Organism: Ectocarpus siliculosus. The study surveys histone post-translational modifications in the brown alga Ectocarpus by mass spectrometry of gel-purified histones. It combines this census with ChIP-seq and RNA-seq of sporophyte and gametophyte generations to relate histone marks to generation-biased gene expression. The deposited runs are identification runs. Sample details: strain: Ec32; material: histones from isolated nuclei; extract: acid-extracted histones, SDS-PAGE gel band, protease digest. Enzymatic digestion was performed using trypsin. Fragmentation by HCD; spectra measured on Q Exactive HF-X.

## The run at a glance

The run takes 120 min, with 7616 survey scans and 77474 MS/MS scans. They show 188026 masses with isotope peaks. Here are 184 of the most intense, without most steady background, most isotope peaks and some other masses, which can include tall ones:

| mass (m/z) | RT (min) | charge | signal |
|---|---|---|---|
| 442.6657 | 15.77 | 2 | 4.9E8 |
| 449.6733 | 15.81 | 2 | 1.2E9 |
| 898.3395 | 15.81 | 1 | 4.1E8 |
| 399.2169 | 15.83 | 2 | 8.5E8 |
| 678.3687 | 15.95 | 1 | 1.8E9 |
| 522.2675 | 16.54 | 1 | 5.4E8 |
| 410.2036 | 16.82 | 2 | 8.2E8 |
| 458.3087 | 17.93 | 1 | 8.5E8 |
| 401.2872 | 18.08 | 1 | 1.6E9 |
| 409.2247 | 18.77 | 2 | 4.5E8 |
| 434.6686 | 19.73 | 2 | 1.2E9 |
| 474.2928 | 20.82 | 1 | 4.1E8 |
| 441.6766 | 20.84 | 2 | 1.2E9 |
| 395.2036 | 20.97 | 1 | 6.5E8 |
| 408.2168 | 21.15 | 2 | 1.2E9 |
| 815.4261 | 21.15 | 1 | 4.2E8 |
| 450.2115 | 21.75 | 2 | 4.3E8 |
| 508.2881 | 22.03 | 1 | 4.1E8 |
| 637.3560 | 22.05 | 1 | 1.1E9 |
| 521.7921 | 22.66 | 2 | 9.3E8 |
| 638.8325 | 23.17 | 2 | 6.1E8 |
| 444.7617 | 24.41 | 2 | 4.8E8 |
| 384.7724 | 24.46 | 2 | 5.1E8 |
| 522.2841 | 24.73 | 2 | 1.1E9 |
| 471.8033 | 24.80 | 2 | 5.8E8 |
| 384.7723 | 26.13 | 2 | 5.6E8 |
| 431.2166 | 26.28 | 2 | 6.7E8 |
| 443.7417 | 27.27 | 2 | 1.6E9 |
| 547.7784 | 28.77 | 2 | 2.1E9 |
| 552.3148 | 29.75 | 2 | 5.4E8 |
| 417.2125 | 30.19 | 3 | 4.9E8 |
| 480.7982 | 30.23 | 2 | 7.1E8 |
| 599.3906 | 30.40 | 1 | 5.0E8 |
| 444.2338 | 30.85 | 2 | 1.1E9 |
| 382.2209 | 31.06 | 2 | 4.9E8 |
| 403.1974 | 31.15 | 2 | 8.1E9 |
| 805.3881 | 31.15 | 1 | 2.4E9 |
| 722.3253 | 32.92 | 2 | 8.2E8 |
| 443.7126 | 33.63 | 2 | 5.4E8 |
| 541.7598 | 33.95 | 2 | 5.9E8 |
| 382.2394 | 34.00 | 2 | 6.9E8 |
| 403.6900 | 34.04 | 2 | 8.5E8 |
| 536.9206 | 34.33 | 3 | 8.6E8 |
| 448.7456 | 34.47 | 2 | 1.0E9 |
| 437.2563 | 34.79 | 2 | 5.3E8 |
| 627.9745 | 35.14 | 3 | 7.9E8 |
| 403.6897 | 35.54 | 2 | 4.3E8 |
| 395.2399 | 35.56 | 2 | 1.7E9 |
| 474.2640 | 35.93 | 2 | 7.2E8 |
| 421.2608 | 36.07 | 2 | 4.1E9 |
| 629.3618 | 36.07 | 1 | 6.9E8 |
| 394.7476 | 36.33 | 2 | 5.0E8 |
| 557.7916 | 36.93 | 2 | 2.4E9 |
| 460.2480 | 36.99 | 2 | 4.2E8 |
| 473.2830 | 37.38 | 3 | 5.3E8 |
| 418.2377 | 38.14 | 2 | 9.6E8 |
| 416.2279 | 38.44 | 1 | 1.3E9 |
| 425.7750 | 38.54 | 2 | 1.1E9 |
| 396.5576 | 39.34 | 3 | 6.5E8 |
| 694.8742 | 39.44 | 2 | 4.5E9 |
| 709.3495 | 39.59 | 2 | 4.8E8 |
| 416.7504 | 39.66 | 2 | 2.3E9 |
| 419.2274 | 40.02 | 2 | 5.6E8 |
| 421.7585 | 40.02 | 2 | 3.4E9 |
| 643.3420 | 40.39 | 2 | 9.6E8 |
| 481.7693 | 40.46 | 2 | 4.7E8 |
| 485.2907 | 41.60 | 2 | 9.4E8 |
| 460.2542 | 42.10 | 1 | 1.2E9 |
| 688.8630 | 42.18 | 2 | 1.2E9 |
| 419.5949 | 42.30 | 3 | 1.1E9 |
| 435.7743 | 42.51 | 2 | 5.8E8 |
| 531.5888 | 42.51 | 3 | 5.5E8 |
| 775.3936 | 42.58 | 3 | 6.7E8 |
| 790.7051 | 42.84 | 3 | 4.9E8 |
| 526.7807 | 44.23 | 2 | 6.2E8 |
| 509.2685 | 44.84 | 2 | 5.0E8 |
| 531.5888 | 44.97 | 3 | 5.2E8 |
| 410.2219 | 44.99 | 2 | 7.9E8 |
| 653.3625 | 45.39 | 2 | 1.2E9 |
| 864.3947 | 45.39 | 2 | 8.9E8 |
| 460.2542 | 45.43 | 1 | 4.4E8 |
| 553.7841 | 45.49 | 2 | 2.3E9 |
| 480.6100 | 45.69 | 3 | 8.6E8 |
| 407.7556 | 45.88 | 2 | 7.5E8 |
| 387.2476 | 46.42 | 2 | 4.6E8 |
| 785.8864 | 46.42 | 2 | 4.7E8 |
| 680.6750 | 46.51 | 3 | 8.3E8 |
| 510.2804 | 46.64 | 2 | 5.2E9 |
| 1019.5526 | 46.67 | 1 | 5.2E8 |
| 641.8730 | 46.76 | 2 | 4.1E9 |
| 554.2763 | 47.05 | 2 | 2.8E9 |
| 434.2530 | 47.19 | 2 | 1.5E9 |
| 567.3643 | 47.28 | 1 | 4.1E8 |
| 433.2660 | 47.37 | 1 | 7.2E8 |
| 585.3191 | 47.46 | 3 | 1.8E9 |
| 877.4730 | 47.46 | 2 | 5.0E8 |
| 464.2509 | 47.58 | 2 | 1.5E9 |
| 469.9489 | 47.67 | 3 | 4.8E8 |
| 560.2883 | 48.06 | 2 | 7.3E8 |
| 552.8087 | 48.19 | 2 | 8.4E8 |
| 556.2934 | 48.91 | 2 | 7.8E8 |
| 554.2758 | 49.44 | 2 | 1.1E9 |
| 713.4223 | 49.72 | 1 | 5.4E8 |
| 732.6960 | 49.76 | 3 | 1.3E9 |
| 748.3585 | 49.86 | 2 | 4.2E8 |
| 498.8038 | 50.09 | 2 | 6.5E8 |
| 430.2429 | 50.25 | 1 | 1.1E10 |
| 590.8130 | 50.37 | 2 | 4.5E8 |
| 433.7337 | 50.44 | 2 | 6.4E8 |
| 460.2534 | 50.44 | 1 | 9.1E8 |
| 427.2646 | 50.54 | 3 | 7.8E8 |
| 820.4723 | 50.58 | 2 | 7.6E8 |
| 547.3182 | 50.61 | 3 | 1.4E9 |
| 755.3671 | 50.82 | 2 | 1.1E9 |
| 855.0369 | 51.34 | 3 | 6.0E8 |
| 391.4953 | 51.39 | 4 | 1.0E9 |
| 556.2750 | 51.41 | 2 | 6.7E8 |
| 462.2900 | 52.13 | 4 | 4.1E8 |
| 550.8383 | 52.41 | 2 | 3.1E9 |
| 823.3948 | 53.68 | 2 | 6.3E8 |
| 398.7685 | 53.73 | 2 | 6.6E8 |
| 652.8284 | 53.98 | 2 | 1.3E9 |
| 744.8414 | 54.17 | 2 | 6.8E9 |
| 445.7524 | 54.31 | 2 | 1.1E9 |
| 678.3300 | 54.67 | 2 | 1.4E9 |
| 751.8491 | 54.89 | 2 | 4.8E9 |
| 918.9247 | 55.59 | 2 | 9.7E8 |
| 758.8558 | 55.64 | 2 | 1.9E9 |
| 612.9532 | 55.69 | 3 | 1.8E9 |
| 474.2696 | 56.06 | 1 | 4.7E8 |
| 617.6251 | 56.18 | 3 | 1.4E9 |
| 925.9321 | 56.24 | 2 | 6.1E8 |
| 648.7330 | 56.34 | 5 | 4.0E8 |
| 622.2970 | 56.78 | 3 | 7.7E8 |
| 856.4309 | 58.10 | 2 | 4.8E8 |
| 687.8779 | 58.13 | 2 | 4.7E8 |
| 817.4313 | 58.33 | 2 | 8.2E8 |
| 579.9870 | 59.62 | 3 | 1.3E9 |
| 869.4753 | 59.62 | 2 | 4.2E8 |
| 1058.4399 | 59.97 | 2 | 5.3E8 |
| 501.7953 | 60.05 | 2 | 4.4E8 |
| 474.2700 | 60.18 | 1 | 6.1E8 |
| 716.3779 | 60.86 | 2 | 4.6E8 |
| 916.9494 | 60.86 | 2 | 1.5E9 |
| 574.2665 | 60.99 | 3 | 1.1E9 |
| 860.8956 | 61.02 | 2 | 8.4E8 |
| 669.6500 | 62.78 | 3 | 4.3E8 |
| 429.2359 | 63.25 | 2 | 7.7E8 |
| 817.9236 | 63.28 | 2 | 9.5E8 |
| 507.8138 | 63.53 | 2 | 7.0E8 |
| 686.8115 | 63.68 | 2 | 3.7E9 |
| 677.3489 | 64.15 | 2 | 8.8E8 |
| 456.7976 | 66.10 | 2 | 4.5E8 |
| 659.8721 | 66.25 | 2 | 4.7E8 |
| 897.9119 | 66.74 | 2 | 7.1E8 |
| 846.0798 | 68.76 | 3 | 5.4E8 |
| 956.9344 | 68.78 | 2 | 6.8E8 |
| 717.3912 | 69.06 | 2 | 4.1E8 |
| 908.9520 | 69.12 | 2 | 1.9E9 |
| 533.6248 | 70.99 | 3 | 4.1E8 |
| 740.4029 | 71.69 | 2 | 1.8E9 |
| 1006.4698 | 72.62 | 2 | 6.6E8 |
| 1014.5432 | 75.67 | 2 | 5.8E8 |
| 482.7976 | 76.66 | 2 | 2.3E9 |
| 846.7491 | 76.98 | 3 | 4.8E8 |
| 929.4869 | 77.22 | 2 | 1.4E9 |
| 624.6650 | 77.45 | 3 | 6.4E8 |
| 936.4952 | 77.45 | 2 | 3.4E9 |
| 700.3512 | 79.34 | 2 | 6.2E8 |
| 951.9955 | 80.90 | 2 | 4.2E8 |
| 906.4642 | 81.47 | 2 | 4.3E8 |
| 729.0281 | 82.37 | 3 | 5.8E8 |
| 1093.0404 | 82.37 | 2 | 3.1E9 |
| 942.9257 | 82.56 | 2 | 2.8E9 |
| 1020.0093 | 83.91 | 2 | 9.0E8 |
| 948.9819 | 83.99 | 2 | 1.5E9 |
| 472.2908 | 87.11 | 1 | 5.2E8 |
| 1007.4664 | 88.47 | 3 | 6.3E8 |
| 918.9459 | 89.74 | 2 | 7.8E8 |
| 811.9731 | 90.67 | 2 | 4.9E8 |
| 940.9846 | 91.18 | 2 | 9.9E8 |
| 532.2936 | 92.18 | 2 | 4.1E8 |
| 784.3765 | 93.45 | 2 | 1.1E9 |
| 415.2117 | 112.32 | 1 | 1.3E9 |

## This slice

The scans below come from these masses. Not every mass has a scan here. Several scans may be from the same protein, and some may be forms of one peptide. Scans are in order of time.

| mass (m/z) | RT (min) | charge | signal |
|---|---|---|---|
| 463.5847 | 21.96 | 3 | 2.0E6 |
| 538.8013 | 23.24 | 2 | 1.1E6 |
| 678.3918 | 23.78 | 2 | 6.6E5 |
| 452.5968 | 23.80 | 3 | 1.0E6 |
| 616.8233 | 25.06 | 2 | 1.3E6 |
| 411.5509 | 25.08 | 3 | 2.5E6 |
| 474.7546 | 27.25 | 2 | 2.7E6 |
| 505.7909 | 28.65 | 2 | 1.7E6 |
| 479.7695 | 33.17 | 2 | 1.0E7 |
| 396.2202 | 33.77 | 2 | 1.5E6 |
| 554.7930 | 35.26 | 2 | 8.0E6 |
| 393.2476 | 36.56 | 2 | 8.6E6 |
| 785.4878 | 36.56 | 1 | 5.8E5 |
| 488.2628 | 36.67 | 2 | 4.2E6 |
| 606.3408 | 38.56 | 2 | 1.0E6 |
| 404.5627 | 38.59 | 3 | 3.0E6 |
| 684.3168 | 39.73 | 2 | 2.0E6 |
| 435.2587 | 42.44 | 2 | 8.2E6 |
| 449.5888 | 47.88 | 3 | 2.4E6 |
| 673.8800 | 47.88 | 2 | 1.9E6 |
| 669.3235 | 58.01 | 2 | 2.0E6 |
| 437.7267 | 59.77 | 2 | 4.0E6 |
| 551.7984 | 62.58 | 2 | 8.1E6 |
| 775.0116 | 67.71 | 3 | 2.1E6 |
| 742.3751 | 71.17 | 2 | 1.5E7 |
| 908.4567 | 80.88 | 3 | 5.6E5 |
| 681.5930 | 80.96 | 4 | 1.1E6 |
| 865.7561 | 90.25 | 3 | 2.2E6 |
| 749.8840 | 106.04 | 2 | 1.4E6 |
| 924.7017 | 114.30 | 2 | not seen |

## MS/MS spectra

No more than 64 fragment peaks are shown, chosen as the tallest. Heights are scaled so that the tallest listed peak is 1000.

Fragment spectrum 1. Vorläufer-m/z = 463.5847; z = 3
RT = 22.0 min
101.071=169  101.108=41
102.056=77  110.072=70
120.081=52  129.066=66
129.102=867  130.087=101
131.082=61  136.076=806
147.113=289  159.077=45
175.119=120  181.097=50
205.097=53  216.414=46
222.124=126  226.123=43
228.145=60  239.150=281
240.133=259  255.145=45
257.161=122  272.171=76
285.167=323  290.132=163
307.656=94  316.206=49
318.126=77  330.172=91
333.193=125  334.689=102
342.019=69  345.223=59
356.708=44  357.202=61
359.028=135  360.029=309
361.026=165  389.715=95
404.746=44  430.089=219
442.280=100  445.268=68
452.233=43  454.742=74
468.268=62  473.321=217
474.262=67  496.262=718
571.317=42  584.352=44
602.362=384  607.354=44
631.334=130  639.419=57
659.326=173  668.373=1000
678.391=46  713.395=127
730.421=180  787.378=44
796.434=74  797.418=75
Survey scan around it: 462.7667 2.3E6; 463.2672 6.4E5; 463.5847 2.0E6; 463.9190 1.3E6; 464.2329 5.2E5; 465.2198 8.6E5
Peptide candidates: {"RAGPNYQEGLRK": "almost certain"}
Peak assignments: y1-H2O 129.102 | immonium Y 136.076 | b5 496.262 | y5 602.362 | b3 285.167 | y1 147.113 | y4 473.321 | y6 730.421 | b6 659.326 | immonium Q 101.071 | a6 631.334 | y6-NH3 713.395 | y1-NH3 130.087 | immonium E 102.056 | a5 468.268 | y6-NH3++ 357.202 | b2 228.145 | y5-H2O 584.352 | y6-H2O++ 356.708 | b7 787.378 | immonium K 101.108

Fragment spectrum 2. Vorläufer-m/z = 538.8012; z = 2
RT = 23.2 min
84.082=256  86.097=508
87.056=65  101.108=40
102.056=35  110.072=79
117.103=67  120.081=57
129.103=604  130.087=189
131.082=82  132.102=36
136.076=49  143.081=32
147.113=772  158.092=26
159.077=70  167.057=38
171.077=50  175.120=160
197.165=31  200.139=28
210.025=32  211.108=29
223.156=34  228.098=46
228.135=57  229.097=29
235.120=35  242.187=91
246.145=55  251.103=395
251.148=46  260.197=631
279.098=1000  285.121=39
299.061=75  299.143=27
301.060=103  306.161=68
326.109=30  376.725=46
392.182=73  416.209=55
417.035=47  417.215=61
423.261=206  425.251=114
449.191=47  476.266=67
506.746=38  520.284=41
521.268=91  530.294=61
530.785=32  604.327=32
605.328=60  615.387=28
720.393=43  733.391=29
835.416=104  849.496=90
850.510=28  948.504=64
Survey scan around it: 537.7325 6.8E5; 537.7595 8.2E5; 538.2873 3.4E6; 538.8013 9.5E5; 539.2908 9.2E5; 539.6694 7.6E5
Peptide candidates: {"KLDGSTGASLK": "almost certain"}
Peak assignments: y1 147.113 | y2 260.197 | y1-H2O 129.103 | immonium L/I 86.097 | immonium K-NH3 84.082 | y1-NH3 130.087 | y9 835.416 | b2 242.187 | y10 948.504 | precursor-NH3++ 530.294 | y8 720.393 | a1 101.108

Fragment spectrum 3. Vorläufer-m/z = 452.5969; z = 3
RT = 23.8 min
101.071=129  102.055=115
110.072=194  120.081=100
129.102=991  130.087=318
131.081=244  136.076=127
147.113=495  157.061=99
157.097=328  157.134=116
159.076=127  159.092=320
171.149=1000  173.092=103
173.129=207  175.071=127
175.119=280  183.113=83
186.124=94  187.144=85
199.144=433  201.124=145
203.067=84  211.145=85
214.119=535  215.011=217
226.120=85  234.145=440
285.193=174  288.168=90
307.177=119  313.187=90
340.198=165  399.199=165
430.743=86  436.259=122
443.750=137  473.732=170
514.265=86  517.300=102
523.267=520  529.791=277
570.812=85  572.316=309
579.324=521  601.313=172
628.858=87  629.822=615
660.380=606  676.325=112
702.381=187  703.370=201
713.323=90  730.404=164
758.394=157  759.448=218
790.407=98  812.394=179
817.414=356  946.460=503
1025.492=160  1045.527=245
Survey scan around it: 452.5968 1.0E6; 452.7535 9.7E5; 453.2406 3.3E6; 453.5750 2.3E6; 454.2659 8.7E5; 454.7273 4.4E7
Peptide candidates: {"VVVGNQVGTAQRK": "almost certain"}
Peak assignments: a2 171.149 | y1-H2O 129.102 | y6 660.380 | y11++ 579.324 | y1 147.113 | b2 199.144 | y1-NH3 130.087 | y10++ 529.791 | y7 759.448 | internal VGNQ 399.199 | immonium Q 101.071 | y12++ 628.858 | y11-NH3++ 570.812

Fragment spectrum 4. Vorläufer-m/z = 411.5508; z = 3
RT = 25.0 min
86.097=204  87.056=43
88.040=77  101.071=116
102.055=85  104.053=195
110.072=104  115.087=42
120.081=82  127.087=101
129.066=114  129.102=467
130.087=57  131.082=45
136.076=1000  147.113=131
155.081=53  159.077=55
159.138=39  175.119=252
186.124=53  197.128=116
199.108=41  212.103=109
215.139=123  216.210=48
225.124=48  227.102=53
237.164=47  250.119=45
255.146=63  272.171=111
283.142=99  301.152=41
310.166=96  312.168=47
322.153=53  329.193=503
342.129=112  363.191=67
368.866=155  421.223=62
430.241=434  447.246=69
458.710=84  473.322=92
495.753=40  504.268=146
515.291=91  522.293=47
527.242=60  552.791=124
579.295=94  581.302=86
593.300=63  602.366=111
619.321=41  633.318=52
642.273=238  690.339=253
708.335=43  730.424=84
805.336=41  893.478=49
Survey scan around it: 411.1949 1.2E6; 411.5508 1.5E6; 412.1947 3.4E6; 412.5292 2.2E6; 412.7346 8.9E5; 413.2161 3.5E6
Relative to scan 1, the neutral mass is about 156.10 Da lighter. Shared peaks include scan 1's y1, y4, y5 and y6. Shifted by that mass: scan 1's b3 to 129.066 (b2 here).
Peptide candidates: {"AGPNYQEGLRK": "almost certain"}
Peak assignments: immonium Y 136.076 | y1-H2O 129.102 | immonium L/I 86.097 | y9+++ 368.866 | y8++ 504.268 | y1 147.113 | y9++ 552.791 | a2 101.071 | b2 129.066 | y5 602.366 | y4 473.322 | y10++ 581.302 | immonium E 102.055 | y6 730.424 | y7++ 447.246 | y1-NH3 130.087 | b4-H2O 322.153 | y7 893.478 | y4++ 237.164 | immonium N 87.056 | y8-NH3++ 495.753

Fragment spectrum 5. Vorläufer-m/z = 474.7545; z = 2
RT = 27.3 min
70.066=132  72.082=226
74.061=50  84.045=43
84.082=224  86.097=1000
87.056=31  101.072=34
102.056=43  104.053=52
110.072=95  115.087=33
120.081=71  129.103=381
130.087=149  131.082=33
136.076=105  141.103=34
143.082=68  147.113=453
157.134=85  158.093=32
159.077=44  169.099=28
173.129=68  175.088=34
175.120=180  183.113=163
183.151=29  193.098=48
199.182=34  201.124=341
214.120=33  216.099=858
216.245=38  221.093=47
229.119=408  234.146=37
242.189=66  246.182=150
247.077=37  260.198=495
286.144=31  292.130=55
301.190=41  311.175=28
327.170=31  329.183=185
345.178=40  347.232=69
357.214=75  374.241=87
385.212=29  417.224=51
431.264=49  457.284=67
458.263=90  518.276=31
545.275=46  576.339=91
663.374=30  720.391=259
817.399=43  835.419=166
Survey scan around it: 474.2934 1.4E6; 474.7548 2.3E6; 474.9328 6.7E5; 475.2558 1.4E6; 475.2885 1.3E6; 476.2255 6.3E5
Compared with scan 2, this peptide measures about 128.09 Da lighter. Shared peaks include scan 2's y1, y2, y8 and y9.
Peptide candidates: {"LDGSTGASLK": "almost certain"}
Peak assignments: immonium L/I 86.097 | internal GAS 216.099 | y2 260.198 | y1 147.113 | b2 229.119 | y1-H2O 129.103 | a2 201.124 | y8 720.391 | immonium K-NH3 84.082 | internal GASL 329.183 | y9 835.419 | y1-NH3 130.087 | y6 576.339 | y5-NH3 458.263 | y3 347.232 | y5-H2O 457.284 | y2-H2O 242.189 | immonium T 74.061 | internal TG 159.077 | internal TG-CO 131.082 | b3 286.144 | y7 663.374

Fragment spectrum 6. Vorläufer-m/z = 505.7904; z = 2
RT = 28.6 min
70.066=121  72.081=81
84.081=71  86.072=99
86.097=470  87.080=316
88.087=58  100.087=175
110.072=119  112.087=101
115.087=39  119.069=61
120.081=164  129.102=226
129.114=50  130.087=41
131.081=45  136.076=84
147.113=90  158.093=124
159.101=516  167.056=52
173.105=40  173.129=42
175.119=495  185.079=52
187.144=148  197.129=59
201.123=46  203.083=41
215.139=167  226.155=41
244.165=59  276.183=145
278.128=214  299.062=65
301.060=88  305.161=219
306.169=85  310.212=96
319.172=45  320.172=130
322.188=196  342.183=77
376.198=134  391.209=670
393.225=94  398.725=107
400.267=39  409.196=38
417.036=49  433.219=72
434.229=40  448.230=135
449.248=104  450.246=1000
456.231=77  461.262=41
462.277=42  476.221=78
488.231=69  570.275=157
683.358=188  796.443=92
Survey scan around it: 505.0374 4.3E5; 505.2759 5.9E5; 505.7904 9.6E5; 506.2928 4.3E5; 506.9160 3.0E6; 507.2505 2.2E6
Peptide candidates: {"LTILNHSGR": "almost certain"}
Peak assignments: y1 175.119 | immonium L/I 86.097 | y6 683.358 | b2 215.139 | y5 570.275 | a2 187.144 | y1-NH3 158.093 | immonium H 110.072 | y7++ 398.725 | y8++ 449.248 | immonium R-NH3 112.087 | b3-H2O 310.212 | y7 796.443 | y4 456.231 | y6++ 342.183 | b2-H2O 197.129 | immonium R 129.114 | y3 319.172

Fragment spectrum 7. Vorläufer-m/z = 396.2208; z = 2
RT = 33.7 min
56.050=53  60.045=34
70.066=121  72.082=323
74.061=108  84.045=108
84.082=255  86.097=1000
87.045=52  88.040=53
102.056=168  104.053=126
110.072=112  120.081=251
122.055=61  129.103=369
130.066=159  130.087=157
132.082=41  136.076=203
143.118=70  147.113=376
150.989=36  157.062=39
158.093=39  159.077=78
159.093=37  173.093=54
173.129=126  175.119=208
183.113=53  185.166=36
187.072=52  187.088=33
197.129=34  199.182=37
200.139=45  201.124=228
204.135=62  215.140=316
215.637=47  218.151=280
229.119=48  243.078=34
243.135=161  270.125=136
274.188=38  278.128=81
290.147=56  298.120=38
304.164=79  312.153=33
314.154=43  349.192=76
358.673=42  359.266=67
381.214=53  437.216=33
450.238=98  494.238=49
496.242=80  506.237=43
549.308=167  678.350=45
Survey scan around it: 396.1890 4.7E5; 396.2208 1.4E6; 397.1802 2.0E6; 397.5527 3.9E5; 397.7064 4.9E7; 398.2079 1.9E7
Peptide candidates: {"LEVTMAK": "almost certain"}
Peak assignments: immonium L/I 86.097 | y1 147.113 | y1-H2O 129.103 | immonium V 72.082 | a2 215.140 | y2 218.151 | immonium K-NH3 84.082 | y2-NH3 201.124 | immonium E 102.056 | y5 549.308 | b2 243.135 | y1-NH3 130.087 | immonium M 104.053 | immonium E-H2O 84.045 | immonium T 74.061 | y4 450.238 | y3 349.192 | internal EV 229.119 | y6 678.350 | y2-H2O 200.139

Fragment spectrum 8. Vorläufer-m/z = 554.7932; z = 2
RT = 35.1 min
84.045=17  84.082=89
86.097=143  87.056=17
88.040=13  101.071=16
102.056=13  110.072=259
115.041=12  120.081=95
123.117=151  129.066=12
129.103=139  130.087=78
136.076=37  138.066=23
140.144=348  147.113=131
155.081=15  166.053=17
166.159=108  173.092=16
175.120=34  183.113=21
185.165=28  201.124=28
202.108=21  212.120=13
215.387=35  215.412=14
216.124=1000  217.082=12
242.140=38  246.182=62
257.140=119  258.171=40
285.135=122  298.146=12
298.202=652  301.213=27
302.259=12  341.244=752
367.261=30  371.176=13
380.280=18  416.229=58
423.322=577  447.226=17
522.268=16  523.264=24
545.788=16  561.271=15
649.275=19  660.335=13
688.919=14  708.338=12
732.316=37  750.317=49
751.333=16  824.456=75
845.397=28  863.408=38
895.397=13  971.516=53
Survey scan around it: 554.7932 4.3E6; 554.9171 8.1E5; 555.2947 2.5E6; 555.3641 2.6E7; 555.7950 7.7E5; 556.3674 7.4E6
Peptide candidates: {"HFGSYGTIVK": "almost certain"}
Peak assignments: immonium H 110.072 | immonium L/I 86.097 | y1-H2O 129.103 | y1 147.113 | b2 285.135 | a2 257.140 | immonium F 120.081 | immonium K-NH3 84.082 | y1-NH3 130.087 | y8 824.456 | y2 246.182 | y9 971.516 | b7 750.317 | b8 863.408 | immonium Y 136.076 | b7-H2O 732.316 | b8-H2O 845.397 | b6 649.275 | precursor-H2O++ 545.788

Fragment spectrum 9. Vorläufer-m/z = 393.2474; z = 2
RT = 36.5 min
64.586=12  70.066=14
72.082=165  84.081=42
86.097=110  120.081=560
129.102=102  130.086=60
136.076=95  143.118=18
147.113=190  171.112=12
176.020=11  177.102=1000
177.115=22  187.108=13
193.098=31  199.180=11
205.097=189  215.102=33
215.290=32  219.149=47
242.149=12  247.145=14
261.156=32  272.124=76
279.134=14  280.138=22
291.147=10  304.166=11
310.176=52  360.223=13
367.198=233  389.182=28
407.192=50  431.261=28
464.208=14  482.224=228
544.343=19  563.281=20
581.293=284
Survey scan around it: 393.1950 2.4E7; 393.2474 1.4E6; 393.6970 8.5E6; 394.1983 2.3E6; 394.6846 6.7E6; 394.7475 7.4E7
Peptide candidates: {"AGLLAVNK": "almost certain"}
Peak assignments: y1 147.113 | immonium V 72.082 | immonium L/I 86.097 | y1-H2O 129.102 | y1-NH3 130.086 | immonium K-NH3 84.081 | y2 261.156 | y4 431.261 | y5 544.343 | y3 360.223 | b3 242.149
Probable second peptide in the scan: GFVDGYK [z=2] - b2 205.097 | b3 304.166 | y2 310.176 | y3 367.198 | y4 482.224 | y5 581.293

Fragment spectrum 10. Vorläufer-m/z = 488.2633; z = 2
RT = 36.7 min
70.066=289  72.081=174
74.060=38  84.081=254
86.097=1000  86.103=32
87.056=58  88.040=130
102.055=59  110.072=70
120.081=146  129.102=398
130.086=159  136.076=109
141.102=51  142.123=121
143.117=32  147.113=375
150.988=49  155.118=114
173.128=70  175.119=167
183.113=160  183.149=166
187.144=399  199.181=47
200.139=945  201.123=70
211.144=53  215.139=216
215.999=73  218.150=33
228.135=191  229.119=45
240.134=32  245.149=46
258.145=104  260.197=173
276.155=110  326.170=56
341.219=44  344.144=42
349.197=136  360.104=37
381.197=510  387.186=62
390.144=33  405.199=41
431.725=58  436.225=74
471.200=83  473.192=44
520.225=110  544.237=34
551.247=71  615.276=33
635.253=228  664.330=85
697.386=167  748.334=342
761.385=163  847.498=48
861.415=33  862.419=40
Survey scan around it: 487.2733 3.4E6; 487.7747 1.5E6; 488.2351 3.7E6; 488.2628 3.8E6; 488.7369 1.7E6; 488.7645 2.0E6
Peptide candidates: {"ITPLDM[Oxidation]AAK": "almost certain"}
Peak assignments: immonium L/I 86.097 | y2-H2O 200.139 | y7++ 381.197 | a2 187.144 | y1-H2O 129.102 | y1 147.113 | immonium P 70.066 | immonium K-NH3 84.081 | b2 215.139 | y7-CH4SO 697.386 | y7 761.385 | y1-NH3 130.086 | y7-CH4SO++ 349.197 | immonium D 88.040 | y6 664.330 | y4 436.225 | y5 551.247 | y2-NH3 201.123 | y8++ 431.725 | internal PLD 326.170 | y8 862.419 | immonium T 74.060 | y2 218.150

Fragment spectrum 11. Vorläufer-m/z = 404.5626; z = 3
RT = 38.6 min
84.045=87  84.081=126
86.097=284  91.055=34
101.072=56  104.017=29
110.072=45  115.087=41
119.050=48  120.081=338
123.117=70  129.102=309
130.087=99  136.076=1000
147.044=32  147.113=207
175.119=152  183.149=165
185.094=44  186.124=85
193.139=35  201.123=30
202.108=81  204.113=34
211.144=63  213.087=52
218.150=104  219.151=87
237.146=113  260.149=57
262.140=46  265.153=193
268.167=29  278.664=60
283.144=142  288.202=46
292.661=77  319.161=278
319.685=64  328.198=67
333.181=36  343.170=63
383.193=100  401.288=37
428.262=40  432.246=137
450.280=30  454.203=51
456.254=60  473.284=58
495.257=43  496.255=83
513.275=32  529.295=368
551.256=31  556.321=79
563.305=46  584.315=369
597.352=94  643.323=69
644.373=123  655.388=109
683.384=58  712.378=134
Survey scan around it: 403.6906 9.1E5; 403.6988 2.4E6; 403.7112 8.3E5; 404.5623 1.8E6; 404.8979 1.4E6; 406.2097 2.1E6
Peptide candidates: {"ADRLQVPIGDK": "almost certain"}
Peak assignments: b5 584.315 | y5 529.295 | y1-H2O 129.102 | immonium L/I 86.097 | y3 319.161 | y1 147.113 | y5++ 265.153 | y4 432.246 | immonium K-NH3 84.081 | a6 655.388 | internal PIGD 383.193 | y1-NH3 130.087 | immonium Q-NH3 84.045 | a5 556.321 | b5++ 292.661 | b3 343.170 | b4 456.254 | b6 683.384 | immonium Q 101.072 | y2 262.140 | a4 428.262 | internal DRLQ 513.275 | internal PIG 268.167

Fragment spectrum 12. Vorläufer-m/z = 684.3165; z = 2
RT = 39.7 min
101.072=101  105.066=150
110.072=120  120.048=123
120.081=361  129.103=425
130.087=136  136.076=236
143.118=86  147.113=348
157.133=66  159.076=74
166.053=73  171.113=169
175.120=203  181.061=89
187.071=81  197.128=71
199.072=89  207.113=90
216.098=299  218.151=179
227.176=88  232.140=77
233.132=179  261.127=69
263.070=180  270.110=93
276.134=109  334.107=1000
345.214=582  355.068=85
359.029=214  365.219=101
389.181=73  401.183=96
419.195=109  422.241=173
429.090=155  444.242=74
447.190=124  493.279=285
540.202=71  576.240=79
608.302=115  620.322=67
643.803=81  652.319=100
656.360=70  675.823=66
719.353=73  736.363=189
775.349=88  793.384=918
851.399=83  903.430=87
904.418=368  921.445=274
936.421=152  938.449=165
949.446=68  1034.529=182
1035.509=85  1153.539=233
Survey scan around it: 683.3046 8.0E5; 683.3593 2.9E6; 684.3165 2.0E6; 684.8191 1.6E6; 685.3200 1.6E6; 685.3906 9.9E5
Peptide candidates: {"ADM[Oxidation]LQGGADAGFAK": "almost certain"}
Peak assignments: b3 334.107 | y9 793.384 | y1-H2O 129.103 | y10-NH3 904.418 | immonium F 120.081 | y1 147.113 | y5 493.279 | y10 921.445 | y8 736.363 | y11 1034.529 | internal DM[Oxidation] 263.070 | y2 218.151 | internal M[Oxidation]L-CO 233.132 | y4 422.241 | y1-NH3 130.087 | b4 447.190 | y6 608.302 | internal AGF 276.134 | a4 419.195 | immonium Q 101.072 | y3 365.219 | precursor-CH4SO++ 652.319 | b3-CH4SO 270.110 | y10-H2O 903.430 | b2 187.071 | a2 159.076 | internal M[Oxidation]L 261.127

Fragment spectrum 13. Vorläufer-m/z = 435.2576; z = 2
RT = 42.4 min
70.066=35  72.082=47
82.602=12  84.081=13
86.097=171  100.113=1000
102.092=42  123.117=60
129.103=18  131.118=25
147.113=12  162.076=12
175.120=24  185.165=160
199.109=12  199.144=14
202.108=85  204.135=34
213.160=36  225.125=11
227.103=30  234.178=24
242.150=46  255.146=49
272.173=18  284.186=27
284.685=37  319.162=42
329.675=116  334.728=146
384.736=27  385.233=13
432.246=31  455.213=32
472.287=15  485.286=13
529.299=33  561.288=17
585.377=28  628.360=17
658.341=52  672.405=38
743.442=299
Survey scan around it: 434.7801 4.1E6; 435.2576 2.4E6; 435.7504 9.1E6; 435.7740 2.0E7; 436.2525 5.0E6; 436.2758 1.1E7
Compared with scan 11, the neutral mass is about 342.17 Da lighter. The peaks in common include that scan's y1, y3, y4 and y5. Moved by the same mass: scan 11's b5 to 242.150 (b2 here).
Peptide candidates: {"LQVPIGDK": "highly likely"}
Peak assignments: immonium L/I 86.097 | immonium V 72.082 | b2 242.150 | y3 319.162 | immonium P 70.066 | y5 529.299 | y4 432.246 | y1-H2O 129.103 | immonium K-NH3 84.081 | y1 147.113 | b2-NH3 225.125

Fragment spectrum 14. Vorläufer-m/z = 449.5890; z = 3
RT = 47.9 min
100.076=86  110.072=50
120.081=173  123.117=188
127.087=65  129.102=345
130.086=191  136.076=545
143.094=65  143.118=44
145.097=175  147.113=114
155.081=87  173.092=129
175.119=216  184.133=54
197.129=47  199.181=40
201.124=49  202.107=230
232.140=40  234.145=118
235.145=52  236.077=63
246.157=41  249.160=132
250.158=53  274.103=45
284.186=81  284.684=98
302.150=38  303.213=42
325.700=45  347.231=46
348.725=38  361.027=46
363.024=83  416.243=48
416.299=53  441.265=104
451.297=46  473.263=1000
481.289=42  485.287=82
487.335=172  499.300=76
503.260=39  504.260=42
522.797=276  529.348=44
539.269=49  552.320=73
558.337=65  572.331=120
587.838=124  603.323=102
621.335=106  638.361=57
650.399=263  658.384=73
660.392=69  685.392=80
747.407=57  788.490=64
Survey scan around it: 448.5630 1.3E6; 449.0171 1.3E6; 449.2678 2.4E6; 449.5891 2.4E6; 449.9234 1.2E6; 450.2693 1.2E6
Peptide candidates: {"ATASDIKEALLSK": "almost certain"}
Peak assignments: y1-H2O 129.102 | y1-NH3 130.086 | a2 145.097 | b2 173.092 | y11++ 587.838 | y2 234.145 | y1 147.113 | b2-H2O 155.081 | y10++ 552.320 | y6 660.392 | y7 788.490 | y12++ 638.361 | y3 347.231

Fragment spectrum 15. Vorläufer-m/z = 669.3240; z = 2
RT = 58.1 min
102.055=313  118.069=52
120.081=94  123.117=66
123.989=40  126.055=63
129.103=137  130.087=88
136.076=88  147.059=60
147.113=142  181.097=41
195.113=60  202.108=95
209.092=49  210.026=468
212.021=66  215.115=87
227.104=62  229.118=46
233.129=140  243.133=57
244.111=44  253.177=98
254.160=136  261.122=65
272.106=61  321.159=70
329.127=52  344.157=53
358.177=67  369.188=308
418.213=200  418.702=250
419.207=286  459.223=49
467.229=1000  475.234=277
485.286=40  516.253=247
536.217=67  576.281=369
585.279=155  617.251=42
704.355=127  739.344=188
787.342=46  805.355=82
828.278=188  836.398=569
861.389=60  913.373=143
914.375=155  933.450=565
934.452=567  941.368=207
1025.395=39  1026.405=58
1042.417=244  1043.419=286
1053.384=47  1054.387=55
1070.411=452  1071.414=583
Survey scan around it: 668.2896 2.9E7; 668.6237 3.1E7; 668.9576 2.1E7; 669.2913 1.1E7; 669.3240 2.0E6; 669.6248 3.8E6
Peptide candidates: {"IDETASFLC[Carbamidomethyl]GPK": "about even"}
Peak assignments: immonium E 102.055 | y1 147.113 | y1-H2O 129.103 | y6-NH3 704.355 | immonium F 120.081 | y1-NH3 130.087 | b2 229.118

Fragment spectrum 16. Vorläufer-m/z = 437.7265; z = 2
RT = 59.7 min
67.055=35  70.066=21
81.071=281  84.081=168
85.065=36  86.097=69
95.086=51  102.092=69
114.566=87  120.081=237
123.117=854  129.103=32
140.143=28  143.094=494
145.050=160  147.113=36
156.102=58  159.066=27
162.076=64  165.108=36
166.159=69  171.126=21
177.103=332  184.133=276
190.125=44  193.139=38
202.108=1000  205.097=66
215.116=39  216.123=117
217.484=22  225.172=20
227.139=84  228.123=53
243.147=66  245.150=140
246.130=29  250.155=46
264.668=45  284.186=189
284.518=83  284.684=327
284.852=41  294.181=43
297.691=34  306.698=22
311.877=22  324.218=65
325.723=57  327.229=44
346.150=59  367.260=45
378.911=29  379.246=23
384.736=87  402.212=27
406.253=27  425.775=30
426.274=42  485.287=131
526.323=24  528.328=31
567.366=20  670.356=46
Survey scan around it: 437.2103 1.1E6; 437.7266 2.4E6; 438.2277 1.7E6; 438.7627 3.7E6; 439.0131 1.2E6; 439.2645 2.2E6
Peptide candidates: {"GFGFATFK": "highly likely"}
Peak assignments: a2 177.103 | immonium F 120.081 | immonium K-NH3 84.081 | b2 205.097 | y6 670.356 | y2 294.181 | y1 147.113 | y1-H2O 129.103

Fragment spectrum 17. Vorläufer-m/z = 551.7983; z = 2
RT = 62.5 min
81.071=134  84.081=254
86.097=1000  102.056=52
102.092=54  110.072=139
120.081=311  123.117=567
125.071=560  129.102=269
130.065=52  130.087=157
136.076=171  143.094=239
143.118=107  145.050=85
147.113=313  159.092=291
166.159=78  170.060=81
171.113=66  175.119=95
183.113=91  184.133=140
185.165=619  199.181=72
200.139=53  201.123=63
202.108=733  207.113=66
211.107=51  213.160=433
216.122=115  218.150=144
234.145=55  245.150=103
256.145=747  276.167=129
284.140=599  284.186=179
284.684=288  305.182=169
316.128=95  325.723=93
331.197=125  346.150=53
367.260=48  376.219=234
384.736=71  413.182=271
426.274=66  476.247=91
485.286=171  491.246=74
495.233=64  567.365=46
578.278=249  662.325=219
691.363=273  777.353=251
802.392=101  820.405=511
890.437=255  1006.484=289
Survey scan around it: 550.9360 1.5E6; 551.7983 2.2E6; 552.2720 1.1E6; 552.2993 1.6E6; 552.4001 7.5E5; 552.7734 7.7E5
Peptide candidates: {"VLIDWAETR": "almost certain"}
Peak assignments: immonium L/I 86.097 | a2 185.165 | b2 213.160 | immonium W 159.092 | y7 890.437 | y6 777.353 | y5 662.325 | y2 276.167 | y1 175.119 | y4 476.247 | immonium E 102.056

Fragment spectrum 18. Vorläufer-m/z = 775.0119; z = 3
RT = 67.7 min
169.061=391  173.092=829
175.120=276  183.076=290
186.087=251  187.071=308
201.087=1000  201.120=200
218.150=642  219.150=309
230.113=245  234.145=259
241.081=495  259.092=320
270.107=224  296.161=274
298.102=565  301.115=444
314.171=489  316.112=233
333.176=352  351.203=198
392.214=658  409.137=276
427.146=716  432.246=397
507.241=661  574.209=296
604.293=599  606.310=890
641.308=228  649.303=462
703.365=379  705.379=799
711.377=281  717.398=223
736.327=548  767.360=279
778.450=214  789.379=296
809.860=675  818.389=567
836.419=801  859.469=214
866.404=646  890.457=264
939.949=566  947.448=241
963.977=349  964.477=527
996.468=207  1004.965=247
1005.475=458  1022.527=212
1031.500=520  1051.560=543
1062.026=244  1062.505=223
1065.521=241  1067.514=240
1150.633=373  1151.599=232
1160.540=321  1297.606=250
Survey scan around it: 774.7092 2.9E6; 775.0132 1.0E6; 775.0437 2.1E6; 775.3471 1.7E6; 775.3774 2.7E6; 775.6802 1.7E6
Peptide candidates: {"EGEEFLFC[Propionamide]HEGGVDVGDVDAK": "highly likely"}
Peak assignments: b4-H2O 427.146 | y15++ 809.860 | y16++ 866.404 | y2 218.150 | y6 604.293 | y8 818.389 | b3-H2O 298.102 | y14++ 736.327 | y11 1031.500 | internal VDV 314.171 | y13++ 649.303 | y4 432.246 | b2-H2O 169.061 | y7 703.365 | y3 333.176 | y12 1160.540 | b2 187.071 | b5-H2O 574.209 | y13 1297.606 | b3 316.112 | y2-NH3 201.120

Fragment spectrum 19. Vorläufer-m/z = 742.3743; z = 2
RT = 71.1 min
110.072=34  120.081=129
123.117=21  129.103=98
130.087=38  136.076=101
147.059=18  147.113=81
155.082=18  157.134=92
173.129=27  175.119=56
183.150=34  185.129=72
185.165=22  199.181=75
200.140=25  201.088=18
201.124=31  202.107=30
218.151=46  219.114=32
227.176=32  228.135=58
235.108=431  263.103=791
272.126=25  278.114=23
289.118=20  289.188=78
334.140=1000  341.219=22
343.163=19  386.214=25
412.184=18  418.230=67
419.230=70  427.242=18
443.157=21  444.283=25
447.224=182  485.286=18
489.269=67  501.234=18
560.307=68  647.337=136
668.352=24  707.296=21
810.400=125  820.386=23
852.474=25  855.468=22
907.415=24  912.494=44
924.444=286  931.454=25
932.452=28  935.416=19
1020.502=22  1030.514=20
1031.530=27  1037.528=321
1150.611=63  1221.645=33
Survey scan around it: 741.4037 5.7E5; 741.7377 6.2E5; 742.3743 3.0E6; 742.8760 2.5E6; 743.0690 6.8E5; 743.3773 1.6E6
Peptide candidates: {"DFAIINYSAAEAAK": "almost certain"}
Peak assignments: b3 334.140 | b2 263.103 | a2 235.108 | y10 1037.528 | b8 924.444 | b4 447.224 | y7 647.337 | immonium F 120.081 | y8 810.400 | immonium Y 136.076 | y1-H2O 129.103 | internal AI-CO 157.134 | y1 147.113 | y3 289.188 | internal II-CO 199.181 | internal AI 185.129 | a4 419.230 | b5 560.307 | y5 489.269 | y4 418.230 | y11 1150.611 | internal IN 228.135 | y2 218.151 | y1-NH3 130.087 | y12 1221.645 | internal FA 219.114 | internal II 227.176 | y2-NH3 201.124 | y2-H2O 200.140 | internal AAE 272.126 | b8-NH3 907.415 | b7-NH3 820.386 | internal NY 278.114 | internal IIN 341.219 | y10-NH3 1020.502 | internal AAEA 343.163 | internal AE 201.088

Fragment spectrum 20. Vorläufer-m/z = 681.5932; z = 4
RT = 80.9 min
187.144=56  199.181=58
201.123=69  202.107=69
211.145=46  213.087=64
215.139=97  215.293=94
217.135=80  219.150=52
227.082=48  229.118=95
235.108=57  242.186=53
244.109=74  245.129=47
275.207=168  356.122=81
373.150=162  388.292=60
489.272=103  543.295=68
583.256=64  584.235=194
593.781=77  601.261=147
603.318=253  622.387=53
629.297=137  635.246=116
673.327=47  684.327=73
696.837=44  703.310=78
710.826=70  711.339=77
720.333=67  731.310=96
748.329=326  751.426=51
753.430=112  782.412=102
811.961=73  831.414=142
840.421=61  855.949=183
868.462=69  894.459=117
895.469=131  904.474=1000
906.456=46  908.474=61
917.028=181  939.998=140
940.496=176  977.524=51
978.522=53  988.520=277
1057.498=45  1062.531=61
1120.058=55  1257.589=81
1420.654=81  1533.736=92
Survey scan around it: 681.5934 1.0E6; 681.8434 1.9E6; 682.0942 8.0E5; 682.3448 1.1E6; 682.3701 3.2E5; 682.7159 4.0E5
Peptide candidates: {"WGEIDFPAPFGRPEFPEEAYIKK": "almost certain"}
Peak assignments: y15++ 904.474 | b6 748.329 | y17++ 988.520 | y15+++ 603.318 | y14++ 855.949 | y16++ 13C 940.496 | y2 275.207 | b3 373.150 | b5 601.261 | y16++ 939.998 | y15-H2O++ 895.469 | y8++ 489.272 | y13++ 782.412 | internal ID 229.118 | internal FP-CO 217.135 | b2 244.109 | internal ID-CO 201.123 | a6 720.333 | b5-H2O 583.256 | y3 388.292 | internal AY 235.108 | y8 13C 978.522 | y5 622.387 | internal IK 242.186 | y8 977.524 | y6 751.426 | internal FP 245.129

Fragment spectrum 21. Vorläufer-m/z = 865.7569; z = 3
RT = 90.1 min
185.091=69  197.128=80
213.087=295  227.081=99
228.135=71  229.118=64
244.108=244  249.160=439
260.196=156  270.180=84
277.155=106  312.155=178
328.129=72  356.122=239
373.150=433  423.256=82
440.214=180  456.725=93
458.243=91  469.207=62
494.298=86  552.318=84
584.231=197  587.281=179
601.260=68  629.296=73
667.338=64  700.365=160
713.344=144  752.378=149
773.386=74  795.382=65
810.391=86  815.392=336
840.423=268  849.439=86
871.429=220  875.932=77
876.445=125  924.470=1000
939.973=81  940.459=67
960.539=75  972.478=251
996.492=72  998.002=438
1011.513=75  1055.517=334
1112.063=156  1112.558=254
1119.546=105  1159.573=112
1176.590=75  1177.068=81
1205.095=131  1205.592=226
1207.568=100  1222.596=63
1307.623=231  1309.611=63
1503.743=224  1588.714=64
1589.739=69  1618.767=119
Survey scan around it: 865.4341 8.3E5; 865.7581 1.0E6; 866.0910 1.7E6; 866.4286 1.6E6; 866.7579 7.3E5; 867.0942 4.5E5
Compared with scan 20, the neutral mass is about 128.09 Da lighter. Shared peaks include that scan's b2, b3 and b5. Shifted by that mass, divided by the ion's charge: scan 20's y3 to 260.196 (y2 here), y5 to 494.298 (y4 here), y8 to 849.439 (y7 here), y15++ to 840.423 (y14++ here), y16++ to 875.932 (y15++ here).
Peptide candidates: {"WGEIDFPAPFGRPEFPEEAYIK": "almost certain"}
Peak assignments: y16++ 924.470 | internal YI-CO 249.160 | y17++ 998.002 | b3 373.150 | y18++ 1055.517 | y14++ 840.423 | y19++ 13C 1112.558 | b2 244.108 | y10-NH3 1205.592 | y2 260.196 | y19++ 1112.063 | y6 752.378 | y21++ 1205.095 | internal YI 277.155 | y4 494.298 | y7 849.439 | y3 423.256 | y15++ 875.932 | y20++ 1176.590 | y8 996.492 | b5 601.260 | internal ID 229.118 | y10 1222.596

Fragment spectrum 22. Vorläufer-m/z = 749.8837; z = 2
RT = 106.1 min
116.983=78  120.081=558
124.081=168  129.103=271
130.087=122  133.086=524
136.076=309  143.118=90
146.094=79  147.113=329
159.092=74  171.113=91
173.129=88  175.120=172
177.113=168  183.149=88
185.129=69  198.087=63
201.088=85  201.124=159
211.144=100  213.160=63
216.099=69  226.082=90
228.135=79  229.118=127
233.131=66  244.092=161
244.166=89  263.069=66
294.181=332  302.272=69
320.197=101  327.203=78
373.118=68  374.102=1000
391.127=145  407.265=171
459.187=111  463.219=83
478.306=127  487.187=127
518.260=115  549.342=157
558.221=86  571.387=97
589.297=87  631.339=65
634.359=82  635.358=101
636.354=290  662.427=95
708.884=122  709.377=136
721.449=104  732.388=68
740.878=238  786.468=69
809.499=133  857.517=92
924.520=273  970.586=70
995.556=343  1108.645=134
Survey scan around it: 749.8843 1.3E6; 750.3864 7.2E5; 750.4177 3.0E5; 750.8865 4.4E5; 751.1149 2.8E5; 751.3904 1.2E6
Peptide candidates: {"QDM[Oxidation]LADFLAALFK": "almost certain"}
Peak assignments: b3-NH3 374.102 | immonium F 120.081 | y9 995.556 | y2 294.181 | y1 147.113 | y8 924.520 | y1-H2O 129.103 | precursor-H2O++ 740.878 | y3 407.265 | b2 244.092 | y5 549.342 | b3 391.127 | y10 1108.645 | y7 809.499 | b4-NH3 487.187 | y4 478.306 | y1-NH3 130.087 | y6 662.427 | b2-H2O 226.082 | b5-NH3 558.221 | a2 216.099 | internal LA 185.129 | b3-H2O 373.118 | internal DM[Oxidation] 263.069

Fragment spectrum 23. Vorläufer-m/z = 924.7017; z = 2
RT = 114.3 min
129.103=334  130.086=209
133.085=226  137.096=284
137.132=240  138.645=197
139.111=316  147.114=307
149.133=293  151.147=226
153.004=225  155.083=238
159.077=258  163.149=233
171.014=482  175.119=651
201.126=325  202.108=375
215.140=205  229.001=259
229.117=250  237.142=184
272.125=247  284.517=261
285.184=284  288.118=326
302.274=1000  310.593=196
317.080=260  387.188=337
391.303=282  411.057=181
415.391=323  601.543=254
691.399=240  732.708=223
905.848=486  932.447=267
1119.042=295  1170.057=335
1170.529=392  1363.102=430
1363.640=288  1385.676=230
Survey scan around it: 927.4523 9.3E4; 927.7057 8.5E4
Peptide candidates: unidentified

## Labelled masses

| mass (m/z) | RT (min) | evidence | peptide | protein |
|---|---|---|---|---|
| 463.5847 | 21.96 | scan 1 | RAGPNYQEGLRK | ATP-citrate synthase (D7FN48) |
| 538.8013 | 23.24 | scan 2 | KLDGSTGASLK | ATP-citrate synthase (D7FN48) |
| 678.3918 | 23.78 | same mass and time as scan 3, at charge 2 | VVVGNQVGTAQRK | Uncharacterized protein (D7FTF9) |
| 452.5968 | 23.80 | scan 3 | VVVGNQVGTAQRK | Uncharacterized protein (D7FTF9) |
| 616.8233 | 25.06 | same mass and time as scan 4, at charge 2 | AGPNYQEGLRK | ATP-citrate synthase (D7FN48) |
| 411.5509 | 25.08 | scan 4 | AGPNYQEGLRK | ATP-citrate synthase (D7FN48) |
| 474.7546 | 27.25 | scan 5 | LDGSTGASLK | ATP-citrate synthase (D7FN48) |
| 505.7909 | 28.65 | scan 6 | LTILNHSGR | ATP-citrate synthase (D7FN48) |
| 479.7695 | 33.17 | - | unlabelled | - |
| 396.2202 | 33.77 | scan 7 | LEVTMAK | Uncharacterized protein (D7FTF9) |
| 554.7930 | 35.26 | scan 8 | HFGSYGTIVK | Uncharacterized protein (D7FTF9) |
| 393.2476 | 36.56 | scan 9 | AGLLAVNK | ATP-citrate synthase (D7FN48) |
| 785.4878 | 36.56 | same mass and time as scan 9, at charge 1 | AGLLAVNK | ATP-citrate synthase (D7FN48) |
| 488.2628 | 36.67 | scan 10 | ITPLDM[Oxidation]AAK | ATP-citrate synthase (D7FN48) |
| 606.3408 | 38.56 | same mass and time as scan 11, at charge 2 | ADRLQVPIGDK | ATP-citrate synthase (D7FN48) |
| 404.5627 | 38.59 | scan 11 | ADRLQVPIGDK | ATP-citrate synthase (D7FN48) |
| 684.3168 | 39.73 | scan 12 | ADM[Oxidation]LQGGADAGFAK | ATP-citrate synthase (D7FN48) |
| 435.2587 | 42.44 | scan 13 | LQVPIGDK | ATP-citrate synthase (D7FN48) |
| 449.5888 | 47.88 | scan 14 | ATASDIKEALLSK | ATP-citrate synthase (D7FN48) |
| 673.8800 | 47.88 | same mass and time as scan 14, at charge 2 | ATASDIKEALLSK | ATP-citrate synthase (D7FN48) |
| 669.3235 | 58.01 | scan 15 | IDETASFLC[Carbamidomethyl]GPK (uncertain) | ATP-citrate synthase (D7FN48), if the peptide is right |
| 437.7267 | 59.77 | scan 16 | GFGFATFK | Uncharacterized protein (D7FTF9) |
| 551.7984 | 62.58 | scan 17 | VLIDWAETR | Uncharacterized protein (D7FTF9) |
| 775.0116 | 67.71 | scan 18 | EGEEFLFC[Propionamide]HEGGVDVGDVDAK | ATP-citrate synthase (D7FN48) |
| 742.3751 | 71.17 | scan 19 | DFAIINYSAAEAAK | Uncharacterized protein (D7FTF9) |
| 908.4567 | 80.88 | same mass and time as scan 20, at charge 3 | WGEIDFPAPFGRPEFPEEAYIKK | ATP-citrate synthase (D7FN48) |
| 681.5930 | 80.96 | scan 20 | WGEIDFPAPFGRPEFPEEAYIKK | ATP-citrate synthase (D7FN48) |
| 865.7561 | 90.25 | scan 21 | WGEIDFPAPFGRPEFPEEAYIK | ATP-citrate synthase (D7FN48) |
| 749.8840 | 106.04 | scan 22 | QDM[Oxidation]LADFLAALFK | ATP-citrate synthase (D7FN48) |
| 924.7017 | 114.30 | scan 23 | unlabelled | - |

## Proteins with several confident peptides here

- Scans 1, 2, 4, 5, 6, 9, 10, 11, 12, 13, 14, 18, 20, 21 and 22: 15 peptides of ATP-citrate synthase (Esi_0175_0014, D7FN48). These scans cover residues 36-49, 76-83, 135-179, 185-197, 219-227, 240-281 and 386-397 of its 1098 residues. Scan 15 may belong here too.
- Scans 3, 7, 8, 16, 17 and 19: 6 peptides of Uncharacterized protein (Esi_0025_0082, D7FTF9). These scans cover residues 404-411, 435-443, 470-506 and 531-537 of its 579 residues.